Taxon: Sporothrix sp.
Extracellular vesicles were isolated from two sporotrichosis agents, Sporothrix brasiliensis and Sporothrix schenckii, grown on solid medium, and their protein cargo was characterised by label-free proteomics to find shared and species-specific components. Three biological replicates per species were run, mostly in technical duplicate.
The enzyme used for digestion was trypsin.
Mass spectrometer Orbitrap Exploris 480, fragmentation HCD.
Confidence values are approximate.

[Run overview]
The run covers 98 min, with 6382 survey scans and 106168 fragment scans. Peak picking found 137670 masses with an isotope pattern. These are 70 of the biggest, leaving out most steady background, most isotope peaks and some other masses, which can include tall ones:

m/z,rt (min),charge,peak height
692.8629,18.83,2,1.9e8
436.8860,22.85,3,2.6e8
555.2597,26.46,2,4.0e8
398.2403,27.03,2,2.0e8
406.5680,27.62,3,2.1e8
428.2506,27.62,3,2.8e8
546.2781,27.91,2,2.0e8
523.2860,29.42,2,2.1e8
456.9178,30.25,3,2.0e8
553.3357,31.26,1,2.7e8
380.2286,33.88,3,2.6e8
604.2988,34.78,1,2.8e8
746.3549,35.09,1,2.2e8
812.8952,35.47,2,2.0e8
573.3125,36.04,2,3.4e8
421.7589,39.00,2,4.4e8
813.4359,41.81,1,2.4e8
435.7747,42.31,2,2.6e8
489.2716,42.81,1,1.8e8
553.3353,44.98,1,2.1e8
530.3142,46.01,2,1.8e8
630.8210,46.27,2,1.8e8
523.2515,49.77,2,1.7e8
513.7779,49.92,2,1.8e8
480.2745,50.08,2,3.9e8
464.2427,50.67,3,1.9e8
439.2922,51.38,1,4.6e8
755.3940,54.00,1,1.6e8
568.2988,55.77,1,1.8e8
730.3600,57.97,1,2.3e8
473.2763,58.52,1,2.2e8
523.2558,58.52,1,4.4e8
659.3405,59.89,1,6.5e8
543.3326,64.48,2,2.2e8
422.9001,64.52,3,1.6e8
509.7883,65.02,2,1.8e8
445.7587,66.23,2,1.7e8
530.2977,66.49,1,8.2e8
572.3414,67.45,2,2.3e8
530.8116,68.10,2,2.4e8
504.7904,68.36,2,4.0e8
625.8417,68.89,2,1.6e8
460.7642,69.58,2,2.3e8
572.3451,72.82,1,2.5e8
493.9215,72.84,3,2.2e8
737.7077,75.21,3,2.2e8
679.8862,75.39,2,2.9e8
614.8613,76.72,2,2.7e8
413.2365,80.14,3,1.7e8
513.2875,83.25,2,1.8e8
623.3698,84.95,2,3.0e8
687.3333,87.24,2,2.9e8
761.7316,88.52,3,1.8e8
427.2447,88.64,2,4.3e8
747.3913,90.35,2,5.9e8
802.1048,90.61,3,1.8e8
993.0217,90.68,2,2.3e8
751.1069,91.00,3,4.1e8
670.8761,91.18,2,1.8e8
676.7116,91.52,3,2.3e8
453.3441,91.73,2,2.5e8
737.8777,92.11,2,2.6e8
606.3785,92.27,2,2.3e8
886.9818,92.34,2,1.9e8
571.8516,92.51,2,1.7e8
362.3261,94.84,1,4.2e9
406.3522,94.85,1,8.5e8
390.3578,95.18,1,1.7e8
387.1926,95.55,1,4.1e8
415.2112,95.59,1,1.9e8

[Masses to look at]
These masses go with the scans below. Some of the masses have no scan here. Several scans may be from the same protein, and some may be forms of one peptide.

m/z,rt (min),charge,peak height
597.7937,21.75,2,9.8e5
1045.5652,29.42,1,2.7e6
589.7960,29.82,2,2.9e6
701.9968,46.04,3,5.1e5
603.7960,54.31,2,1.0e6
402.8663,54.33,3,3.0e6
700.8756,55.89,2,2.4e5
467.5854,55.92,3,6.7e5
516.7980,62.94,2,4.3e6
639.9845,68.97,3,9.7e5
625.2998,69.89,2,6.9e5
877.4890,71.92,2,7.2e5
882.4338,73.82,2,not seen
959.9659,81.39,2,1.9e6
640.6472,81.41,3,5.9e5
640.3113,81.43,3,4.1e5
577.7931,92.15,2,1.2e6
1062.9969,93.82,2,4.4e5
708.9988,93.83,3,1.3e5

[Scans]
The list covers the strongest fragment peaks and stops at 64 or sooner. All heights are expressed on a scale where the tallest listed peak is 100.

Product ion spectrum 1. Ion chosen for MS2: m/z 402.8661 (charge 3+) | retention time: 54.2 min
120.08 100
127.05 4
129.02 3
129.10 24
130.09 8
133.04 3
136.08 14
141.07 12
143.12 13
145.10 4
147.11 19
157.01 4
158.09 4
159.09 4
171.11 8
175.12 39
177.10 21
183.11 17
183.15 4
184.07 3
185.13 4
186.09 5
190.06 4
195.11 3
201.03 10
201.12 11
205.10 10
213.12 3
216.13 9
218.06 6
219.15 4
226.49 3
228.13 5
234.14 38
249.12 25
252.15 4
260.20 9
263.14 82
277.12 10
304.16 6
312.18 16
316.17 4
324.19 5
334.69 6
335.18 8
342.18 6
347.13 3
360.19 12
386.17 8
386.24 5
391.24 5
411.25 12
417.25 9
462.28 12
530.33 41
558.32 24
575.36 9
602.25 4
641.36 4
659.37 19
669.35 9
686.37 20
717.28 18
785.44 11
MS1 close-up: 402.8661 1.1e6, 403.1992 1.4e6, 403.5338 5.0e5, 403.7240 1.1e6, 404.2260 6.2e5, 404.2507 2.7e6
Match: GC[Carbamidomethyl]GFVQFVHR
Estimated probability: 99%
From: RRM domain-containing protein (SEUCBS140593_006131, A0ABP0C3C9, Sporothrix eucalyptigena)
Labelled peaks:
y1: 175.12
y2: 312.18
y3: 411.25
y4: 558.32
y5: 686.37
y6: 785.44
b2: 218.06
y1-NH3: 158.09
y5-NH3: 669.35
y5-NH3 2+: 335.18
a2: 190.06
internal-GFV: 304.16
F immonium: 120.08
C(cam) immonium: 133.04

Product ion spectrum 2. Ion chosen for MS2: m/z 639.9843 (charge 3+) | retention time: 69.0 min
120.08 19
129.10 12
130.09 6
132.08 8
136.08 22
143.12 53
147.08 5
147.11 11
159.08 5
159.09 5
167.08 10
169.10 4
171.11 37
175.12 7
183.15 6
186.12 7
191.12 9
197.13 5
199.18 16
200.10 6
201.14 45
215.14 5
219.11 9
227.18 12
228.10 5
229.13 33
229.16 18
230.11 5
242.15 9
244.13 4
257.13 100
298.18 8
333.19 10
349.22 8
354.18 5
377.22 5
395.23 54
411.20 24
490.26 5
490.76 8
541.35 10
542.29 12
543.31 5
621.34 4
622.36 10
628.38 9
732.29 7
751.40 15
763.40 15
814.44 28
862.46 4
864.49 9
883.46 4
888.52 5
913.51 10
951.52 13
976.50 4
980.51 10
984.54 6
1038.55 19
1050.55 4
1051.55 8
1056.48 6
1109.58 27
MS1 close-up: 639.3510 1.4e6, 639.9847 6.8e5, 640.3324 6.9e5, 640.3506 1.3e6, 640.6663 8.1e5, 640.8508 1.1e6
Match: SGTYGHEPLNVSETIWK
Estimated probability: 90%
From: Protein MAK16 (mak16, A0ABP0C8B6, Sporothrix eucalyptigena)
Labelled peaks:
y1: 147.11
y2: 333.19
y6: 763.40
y7: 862.46
y8: 976.50
b7: 732.29
b10: 1056.48
y1-H2O: 129.10
y1-NH3: 130.09
b3-H2O: 228.10
Y immonium: 136.08
W immonium: 159.09
Probably co-isolated: AVASSLETNFLK [z=2] - b2 171.11, b3 242.15, y5 622.36, y6 751.40, y7 864.49, y8 951.52, y9 1038.55, y10 1109.58

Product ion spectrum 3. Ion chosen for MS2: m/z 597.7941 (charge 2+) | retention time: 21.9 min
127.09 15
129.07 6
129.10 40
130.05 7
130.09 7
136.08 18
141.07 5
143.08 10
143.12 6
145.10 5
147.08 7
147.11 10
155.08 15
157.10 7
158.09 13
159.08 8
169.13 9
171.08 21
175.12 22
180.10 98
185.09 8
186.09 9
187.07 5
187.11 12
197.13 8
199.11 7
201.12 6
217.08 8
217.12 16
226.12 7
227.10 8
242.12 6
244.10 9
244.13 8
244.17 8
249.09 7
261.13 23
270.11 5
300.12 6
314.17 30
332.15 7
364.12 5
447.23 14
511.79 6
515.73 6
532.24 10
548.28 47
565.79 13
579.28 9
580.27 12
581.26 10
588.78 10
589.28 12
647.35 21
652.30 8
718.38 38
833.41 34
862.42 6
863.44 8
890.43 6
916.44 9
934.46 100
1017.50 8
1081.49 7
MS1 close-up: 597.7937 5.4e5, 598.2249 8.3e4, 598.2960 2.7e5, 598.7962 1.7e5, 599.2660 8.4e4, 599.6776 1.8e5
Match: IM[Oxidation]TDAVTGQSR
Estimated probability: 99%
From: RRM domain-containing protein (SEUCBS140593_006131, A0ABP0C3C9, Sporothrix eucalyptigena)
Labelled peaks:
y1: 175.12
y4: 447.23
y5: 548.28
y6: 647.35
y7: 718.38
y8: 833.41
y9: 934.46
y10: 1081.49
b2: 261.13
y1-NH3: 158.09
y9-H2O: 916.44
y10-CH4SO: 1017.50
y10-H2O 2+: 532.24
b2-CH4SO: 197.13
prec-CH4SO 2+: 565.79
prec-H2O 2+: 588.78
prec-NH3 2+: 589.28
internal-M[Oxidation]TD: 364.12

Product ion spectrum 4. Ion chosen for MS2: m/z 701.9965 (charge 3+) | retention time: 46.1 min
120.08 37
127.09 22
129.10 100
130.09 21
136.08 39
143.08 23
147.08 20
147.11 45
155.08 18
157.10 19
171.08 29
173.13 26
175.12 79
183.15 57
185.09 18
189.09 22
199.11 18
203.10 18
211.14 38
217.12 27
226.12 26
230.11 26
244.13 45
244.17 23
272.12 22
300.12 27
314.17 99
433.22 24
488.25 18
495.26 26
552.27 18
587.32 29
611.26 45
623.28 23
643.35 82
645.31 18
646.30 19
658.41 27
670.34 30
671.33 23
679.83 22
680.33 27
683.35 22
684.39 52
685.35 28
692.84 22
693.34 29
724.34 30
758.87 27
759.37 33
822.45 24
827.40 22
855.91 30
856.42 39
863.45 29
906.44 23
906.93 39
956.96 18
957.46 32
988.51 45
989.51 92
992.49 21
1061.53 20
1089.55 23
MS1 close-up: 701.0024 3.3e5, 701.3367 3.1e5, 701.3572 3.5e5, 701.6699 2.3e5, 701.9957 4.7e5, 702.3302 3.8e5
Match: HAAEMAINQM[Oxidation]QGYPIGNSR
Estimated probability: 90%
From: RRM domain-containing protein (SEUCBS140593_006131, A0ABP0C3C9, Sporothrix eucalyptigena)
Labelled peaks:
y1: 175.12
y4: 433.22
y4 2+: 217.12
y6: 643.35
y8: 863.45
b6: 611.26
b7: 724.34
Y immonium: 136.08

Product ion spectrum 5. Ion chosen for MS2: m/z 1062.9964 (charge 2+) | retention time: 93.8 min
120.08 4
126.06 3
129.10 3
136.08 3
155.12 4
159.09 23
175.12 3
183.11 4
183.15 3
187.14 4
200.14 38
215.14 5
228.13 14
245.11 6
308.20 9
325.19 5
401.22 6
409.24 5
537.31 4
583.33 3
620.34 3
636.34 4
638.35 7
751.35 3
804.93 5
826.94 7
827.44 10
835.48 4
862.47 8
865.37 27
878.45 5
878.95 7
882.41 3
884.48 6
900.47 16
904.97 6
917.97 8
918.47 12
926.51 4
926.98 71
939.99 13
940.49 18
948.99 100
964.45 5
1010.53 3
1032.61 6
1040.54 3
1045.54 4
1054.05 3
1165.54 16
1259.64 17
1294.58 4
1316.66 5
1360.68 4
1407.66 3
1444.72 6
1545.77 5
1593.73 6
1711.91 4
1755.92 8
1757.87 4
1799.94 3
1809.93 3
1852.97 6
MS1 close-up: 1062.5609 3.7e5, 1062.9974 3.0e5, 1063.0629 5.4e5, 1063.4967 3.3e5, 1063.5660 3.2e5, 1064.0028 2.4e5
Match: TLWMGELEPWMDENFVK
Estimated probability: 99%
From: RRM domain-containing protein (SEUCBS140593_006131, A0ABP0C3C9, Sporothrix eucalyptigena)
Labelled peaks:
y5: 636.34
y6: 751.35
y7: 882.41
y9: 1165.54
y10: 1294.58
y11: 1407.66
y13: 1593.73
b2: 215.14
b3: 401.22
y1-H2O: 129.10
y7-NH3: 865.37
a2: 187.14
F immonium: 120.08
W immonium: 159.09

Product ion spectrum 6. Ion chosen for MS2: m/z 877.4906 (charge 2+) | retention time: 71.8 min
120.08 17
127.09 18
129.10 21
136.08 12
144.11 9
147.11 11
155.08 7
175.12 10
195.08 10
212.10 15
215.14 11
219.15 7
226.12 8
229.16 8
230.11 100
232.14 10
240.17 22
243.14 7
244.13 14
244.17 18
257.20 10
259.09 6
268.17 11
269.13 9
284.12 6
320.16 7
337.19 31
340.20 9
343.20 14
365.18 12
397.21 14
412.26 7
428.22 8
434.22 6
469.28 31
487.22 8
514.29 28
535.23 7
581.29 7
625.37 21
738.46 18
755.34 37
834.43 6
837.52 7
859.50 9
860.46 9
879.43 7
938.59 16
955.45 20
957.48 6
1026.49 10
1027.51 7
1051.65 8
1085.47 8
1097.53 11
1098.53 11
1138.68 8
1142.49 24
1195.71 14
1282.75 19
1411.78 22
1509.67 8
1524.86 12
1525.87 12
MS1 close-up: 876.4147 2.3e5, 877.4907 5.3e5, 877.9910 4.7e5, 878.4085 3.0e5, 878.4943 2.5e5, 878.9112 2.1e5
Match: TQIESGSLTVLGVGPAPK
Estimated probability: 99%
From: peptidyl-tRNA hydrolase (SEUCBS140593_008340, A0ABP0CL36, Sporothrix eucalyptigena)
Labelled peaks:
y1: 147.11
y2: 244.17
y4: 412.26
y5: 469.28
y7: 625.37
y8: 738.46
y9: 837.52
y11: 1051.65
y12: 1138.68
y13: 1195.71
y14: 1282.75
y15: 1411.78
y16: 1524.86
b2: 230.11
b3: 343.20
y1-H2O: 129.10
b2-H2O: 212.10
internal-GPA: 226.12
y16 iso1: 1525.87

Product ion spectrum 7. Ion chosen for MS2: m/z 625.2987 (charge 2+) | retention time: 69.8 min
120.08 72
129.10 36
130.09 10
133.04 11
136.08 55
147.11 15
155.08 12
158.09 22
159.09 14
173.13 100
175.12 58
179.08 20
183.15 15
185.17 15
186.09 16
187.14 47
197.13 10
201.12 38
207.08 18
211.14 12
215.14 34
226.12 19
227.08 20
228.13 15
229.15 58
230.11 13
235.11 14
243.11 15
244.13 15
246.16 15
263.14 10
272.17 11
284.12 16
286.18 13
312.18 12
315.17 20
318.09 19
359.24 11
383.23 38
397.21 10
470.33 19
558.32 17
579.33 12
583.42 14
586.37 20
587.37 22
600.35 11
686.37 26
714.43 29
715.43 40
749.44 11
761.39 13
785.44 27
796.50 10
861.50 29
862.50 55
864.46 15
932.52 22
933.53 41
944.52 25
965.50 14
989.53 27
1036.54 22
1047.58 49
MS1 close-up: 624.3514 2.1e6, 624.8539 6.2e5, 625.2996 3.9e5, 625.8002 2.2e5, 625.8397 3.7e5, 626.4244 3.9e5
Compared with scan 1, the neutral mass is about 43.01 Da heavier. Shared peaks include that scan's y1, y2, y4, y5 and y6.
Match: [Carbamyl]-GC[Carbamidomethyl]GFVQFVHR
Estimated probability: 85%
From: RRM domain-containing protein (SEUCBS140593_006131, A0ABP0C3C9, Sporothrix eucalyptigena)
Labelled peaks:
y1: 175.12
y2: 312.18
y4: 558.32
y5: 686.37
y6: 785.44
y8: 989.53
b3: 318.09
y1-NH3: 158.09
F immonium: 120.08
C(cam) immonium: 133.04

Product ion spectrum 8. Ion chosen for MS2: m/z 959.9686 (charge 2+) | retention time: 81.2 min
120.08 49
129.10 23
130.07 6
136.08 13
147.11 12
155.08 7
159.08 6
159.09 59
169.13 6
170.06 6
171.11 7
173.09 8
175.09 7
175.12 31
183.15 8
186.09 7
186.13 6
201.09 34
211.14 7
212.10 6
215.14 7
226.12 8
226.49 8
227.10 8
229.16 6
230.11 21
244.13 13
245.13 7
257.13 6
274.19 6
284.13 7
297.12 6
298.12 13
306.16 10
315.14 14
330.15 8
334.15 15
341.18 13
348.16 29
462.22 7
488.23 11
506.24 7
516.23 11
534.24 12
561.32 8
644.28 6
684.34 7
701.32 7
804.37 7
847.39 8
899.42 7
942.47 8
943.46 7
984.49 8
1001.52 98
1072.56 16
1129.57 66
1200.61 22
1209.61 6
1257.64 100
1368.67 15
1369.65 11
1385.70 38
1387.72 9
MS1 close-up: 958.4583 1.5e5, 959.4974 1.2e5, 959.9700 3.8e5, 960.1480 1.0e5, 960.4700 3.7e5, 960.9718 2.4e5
Match: EAFWQGAGAPNTQTWVR
Estimated probability: 99%
From: Acyltransferase MbtK/IucB-like conserved domain-containing protein (SEUCBS140593_002244, A0ABP0B4Z3, Sporothrix eucalyptigena)
Labelled peaks:
y1: 175.12
y2: 274.19
y4: 561.32
y8: 1001.52
y9: 1072.56
y10: 1129.57
y11: 1200.61
y12: 1257.64
y13: 1385.70
b2: 201.09
b3: 348.16
b4: 534.24
y8-NH3: 984.49
y13-NH3: 1368.67
b3-H2O: 330.15
b4-H2O: 516.23
b5-H2O: 644.28
a2: 173.09
a4: 506.24
internal-QG: 186.09
internal-PN: 212.10
internal-GAP: 226.12
internal-TQ: 230.11
internal-QGA: 257.13
internal-FW-CO: 306.16
internal-FW: 334.15
internal-FWQ: 462.22
F immonium: 120.08
W immonium: 159.09

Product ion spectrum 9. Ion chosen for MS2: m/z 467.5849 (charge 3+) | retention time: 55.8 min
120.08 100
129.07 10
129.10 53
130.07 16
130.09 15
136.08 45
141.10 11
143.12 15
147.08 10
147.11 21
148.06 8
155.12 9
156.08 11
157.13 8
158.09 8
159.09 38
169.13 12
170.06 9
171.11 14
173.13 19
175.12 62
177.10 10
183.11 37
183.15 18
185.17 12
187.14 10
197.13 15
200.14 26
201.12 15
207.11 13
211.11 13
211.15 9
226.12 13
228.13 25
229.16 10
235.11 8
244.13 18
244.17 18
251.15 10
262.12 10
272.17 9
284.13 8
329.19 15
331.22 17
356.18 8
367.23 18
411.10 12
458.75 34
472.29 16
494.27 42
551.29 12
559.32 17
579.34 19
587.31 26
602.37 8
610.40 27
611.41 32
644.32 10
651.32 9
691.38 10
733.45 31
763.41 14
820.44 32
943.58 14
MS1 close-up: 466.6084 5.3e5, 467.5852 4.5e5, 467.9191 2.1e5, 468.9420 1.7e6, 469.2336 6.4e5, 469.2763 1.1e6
Match: LNWASGGGLVDRR
Estimated probability: 99%
From: RRM domain-containing protein (SEUCBS140593_006131, A0ABP0C3C9, Sporothrix eucalyptigena)
Labelled peaks:
y1: 175.12
y2: 331.22
y9 2+: 458.75
y10 2+: 494.27
y11 2+: 587.31
y12 2+: 644.32
b2: 228.13
y1-NH3: 158.09
b2-NH3: 211.11
a2: 200.14
W immonium: 159.09

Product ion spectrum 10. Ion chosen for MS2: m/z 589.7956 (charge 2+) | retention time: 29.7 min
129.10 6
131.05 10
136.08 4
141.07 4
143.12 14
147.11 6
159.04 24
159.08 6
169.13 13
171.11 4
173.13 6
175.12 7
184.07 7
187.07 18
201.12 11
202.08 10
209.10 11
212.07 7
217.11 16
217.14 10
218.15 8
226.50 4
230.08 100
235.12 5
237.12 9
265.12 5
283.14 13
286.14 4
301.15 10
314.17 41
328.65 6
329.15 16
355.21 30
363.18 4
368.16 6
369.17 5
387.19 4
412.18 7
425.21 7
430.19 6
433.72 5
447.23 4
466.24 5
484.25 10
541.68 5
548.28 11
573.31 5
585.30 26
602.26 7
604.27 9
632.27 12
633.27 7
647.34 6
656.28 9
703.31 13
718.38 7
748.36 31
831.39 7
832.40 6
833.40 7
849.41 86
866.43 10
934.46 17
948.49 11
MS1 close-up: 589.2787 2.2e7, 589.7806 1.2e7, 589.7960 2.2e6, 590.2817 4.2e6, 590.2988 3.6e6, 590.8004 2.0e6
Relative to scan 3, this peptide measures about 16.00 Da lighter. Recurring here: that scan's y1, y4, y5, y6, y7, y8 and y9.
Match: IMTDAVTGQSR
Estimated probability: 90%
From: RRM domain-containing protein (SEUCBS140593_006131, A0ABP0C3C9, Sporothrix eucalyptigena)
Labelled peaks:
y1: 175.12
y4: 447.23
y5: 548.28
y6: 647.34
y7: 718.38
y8: 833.40
y9: 934.46

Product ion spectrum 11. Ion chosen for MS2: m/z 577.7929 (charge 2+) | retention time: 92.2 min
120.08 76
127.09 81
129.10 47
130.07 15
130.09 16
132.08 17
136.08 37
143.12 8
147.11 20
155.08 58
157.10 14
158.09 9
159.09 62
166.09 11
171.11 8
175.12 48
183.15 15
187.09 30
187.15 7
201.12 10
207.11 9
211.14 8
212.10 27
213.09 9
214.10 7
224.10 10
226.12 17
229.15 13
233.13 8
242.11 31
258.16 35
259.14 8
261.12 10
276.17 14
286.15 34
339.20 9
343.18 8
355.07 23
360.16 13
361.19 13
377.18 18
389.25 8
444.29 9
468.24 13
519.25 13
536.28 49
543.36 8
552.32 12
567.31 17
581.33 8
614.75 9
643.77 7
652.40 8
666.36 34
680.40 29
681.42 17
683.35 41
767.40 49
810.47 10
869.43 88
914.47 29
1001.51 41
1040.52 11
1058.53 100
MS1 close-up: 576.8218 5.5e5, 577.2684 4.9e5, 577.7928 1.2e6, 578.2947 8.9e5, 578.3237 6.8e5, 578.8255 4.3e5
Match: VWWFPYTR
Estimated probability: 99%
From: D-arabinono-1,4-lactone oxidase (ALO1, A0ABP0D061, Sporothrix eucalyptigena)
Labelled peaks:
y1: 175.12
y2: 276.17
y4: 536.28
y5: 683.35
y6: 869.43
b2: 286.15
y1-NH3: 158.09
y2-NH3: 259.14
y4-NH3: 519.25
a2: 258.16
F immonium: 120.08
Y immonium: 136.08
W immonium: 159.09

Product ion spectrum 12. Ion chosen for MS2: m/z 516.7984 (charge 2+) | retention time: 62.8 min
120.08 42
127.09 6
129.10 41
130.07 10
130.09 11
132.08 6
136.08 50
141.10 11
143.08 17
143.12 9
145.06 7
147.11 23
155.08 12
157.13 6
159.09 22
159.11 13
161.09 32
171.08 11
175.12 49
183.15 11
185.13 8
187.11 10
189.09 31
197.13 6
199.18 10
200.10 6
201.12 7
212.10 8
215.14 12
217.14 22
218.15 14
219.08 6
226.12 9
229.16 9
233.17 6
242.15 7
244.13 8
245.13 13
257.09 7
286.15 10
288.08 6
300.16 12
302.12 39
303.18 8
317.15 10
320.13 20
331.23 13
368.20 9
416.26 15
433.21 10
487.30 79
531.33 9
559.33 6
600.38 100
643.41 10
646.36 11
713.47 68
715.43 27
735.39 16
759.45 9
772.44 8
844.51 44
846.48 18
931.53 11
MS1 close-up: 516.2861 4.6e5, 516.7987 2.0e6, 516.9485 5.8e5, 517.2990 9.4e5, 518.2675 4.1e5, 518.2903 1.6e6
Match: TSMLIALQR
Estimated probability: 99%
From: Acyltransferase MbtK/IucB-like conserved domain-containing protein (SEUCBS140593_002244, A0ABP0B4Z3, Sporothrix eucalyptigena)
Labelled peaks:
y1: 175.12
y2: 303.18
y3: 416.26
y4: 487.30
y5: 600.38
y6: 713.47
y7: 844.51
y8: 931.53
b2: 189.09
b3: 320.13
b4: 433.21
b2-H2O: 171.08
b3-H2O: 302.12
a2: 161.09
internal-IA-CO: 157.13
internal-IA: 185.13
internal-ML-CO: 217.14
internal-SM: 219.08
internal-LQ: 242.15
internal-ML: 245.13

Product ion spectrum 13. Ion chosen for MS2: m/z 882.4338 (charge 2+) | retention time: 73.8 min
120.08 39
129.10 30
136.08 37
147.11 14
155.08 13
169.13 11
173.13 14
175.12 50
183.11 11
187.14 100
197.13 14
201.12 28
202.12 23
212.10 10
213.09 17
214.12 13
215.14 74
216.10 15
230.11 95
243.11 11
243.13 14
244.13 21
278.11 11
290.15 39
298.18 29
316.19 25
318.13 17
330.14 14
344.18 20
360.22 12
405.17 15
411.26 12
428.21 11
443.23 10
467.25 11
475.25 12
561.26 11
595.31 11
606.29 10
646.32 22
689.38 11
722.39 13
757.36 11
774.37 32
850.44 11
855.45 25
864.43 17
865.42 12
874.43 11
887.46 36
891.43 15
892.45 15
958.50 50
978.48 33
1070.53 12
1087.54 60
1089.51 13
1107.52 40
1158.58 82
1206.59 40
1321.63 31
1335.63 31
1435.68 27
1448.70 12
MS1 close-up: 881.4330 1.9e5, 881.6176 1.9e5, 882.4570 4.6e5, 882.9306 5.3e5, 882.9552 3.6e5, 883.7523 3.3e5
Match: LSQNYAEALQQIDDR
Estimated probability: 99%
From: a variant or close relative of Protein MAK16 (mak16, A0ABP0C8B6, Sporothrix eucalyptigena)
Labelled peaks:
y1: 175.12
y2: 290.15
y3: 405.17
y5: 646.32
y6: 774.37
y7: 887.46
y8: 958.50
y9: 1087.54
y10: 1158.58
y11: 1321.63
y12: 1435.68
b2: 201.12
b4: 443.23
b5: 606.29
b2-H2O: 183.11
a2: 173.13
Y immonium: 136.08

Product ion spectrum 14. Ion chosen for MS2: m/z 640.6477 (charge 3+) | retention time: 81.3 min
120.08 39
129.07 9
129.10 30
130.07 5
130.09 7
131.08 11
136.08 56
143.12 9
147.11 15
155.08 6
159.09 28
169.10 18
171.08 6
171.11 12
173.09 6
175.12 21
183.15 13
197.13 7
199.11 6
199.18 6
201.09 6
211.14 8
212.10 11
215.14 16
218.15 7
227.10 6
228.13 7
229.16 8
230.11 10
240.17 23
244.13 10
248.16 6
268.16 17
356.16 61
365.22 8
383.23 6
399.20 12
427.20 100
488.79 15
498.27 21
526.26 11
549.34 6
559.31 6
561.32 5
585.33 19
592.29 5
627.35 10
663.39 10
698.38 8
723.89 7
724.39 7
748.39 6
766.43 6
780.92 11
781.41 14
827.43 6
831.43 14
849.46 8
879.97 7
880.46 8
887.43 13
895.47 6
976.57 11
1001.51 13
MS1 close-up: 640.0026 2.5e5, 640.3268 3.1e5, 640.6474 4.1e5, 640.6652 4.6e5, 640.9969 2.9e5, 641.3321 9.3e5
Match: EAFWQGAGAPNTQTWVR picked at isotope +1
Estimated probability: 45%
Runners-up: VPMMVVVKC[Carbamidomethyl]GTPDEETK - 5%
The evidence is split between these peptides.
From: Acyltransferase MbtK/IucB-like conserved domain-containing protein (SEUCBS140593_002244, A0ABP0B4Z3, Sporothrix eucalyptigena), if the peptide is right
Labelled peaks (best match):
y1: 175.12
y4: 561.32
y8: 1001.51
b2: 201.09
y7-NH3: 887.43
y11-NH3 2+: 592.29
a2: 173.09
F immonium: 120.08
W immonium: 159.09

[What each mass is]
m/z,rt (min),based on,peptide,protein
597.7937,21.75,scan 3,IM[Oxidation]TDAVTGQSR,RRM domain-containing protein (A0ABP0C3C9)
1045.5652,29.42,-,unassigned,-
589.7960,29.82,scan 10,IMTDAVTGQSR,RRM domain-containing protein (A0ABP0C3C9)
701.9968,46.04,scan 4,HAAEMAINQM[Oxidation]QGYPIGNSR,RRM domain-containing protein (A0ABP0C3C9)
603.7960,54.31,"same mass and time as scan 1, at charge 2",GC[Carbamidomethyl]GFVQFVHR,RRM domain-containing protein (A0ABP0C3C9)
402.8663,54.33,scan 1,GC[Carbamidomethyl]GFVQFVHR,RRM domain-containing protein (A0ABP0C3C9)
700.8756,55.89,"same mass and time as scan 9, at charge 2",LNWASGGGLVDRR,RRM domain-containing protein (A0ABP0C3C9)
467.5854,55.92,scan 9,LNWASGGGLVDRR,RRM domain-containing protein (A0ABP0C3C9)
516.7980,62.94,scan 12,TSMLIALQR,Acyltransferase MbtK/IucB-like conserved domain-containing protein (A0ABP0B4Z3)
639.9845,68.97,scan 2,SGTYGHEPLNVSETIWK,mak16
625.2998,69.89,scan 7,[Carbamyl]-GC[Carbamidomethyl]GFVQFVHR,RRM domain-containing protein (A0ABP0C3C9)
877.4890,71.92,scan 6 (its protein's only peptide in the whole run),TQIESGSLTVLGVGPAPK,peptidyl-tRNA hydrolase (A0ABP0CL36) (rests on one peptide)
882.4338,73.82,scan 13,LSQNYAEALQQIDDR,a variant or close relative of mak16
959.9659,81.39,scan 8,EAFWQGAGAPNTQTWVR,Acyltransferase MbtK/IucB-like conserved domain-containing protein (A0ABP0B4Z3)
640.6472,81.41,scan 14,EAFWQGAGAPNTQTWVR picked at isotope +1 (only a guess),"Acyltransferase MbtK/IucB-like conserved domain-containing protein (A0ABP0B4Z3), if the peptide is right"
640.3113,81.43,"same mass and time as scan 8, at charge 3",EAFWQGAGAPNTQTWVR,Acyltransferase MbtK/IucB-like conserved domain-containing protein (A0ABP0B4Z3)
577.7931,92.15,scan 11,VWWFPYTR,ALO1
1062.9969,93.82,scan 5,TLWMGELEPWMDENFVK,RRM domain-containing protein (A0ABP0C3C9)
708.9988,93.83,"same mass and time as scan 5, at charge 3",TLWMGELEPWMDENFVK,RRM domain-containing protein (A0ABP0C3C9)

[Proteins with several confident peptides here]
- Scans 1, 3, 4, 5, 7, 9 and 10: 5 peptides of RRM domain-containing protein (SEUCBS140593_006131, A0ABP0C3C9, Sporothrix eucalyptigena). These scans cover residues 45-61, 118-130, 169-179 and 318-346 of its 405 residues.
- Scans 2 and 13: 2 peptides of Protein MAK16 (mak16, A0ABP0C8B6, Sporothrix eucalyptigena) or of its close relatives.
- Scans 8 and 12: 2 peptides of Acyltransferase MbtK/IucB-like conserved domain-containing protein (SEUCBS140593_002244, A0ABP0B4Z3, Sporothrix eucalyptigena). These scans cover residues 168-184 and 405-413 of its 423 residues. Scan 14 may belong here too.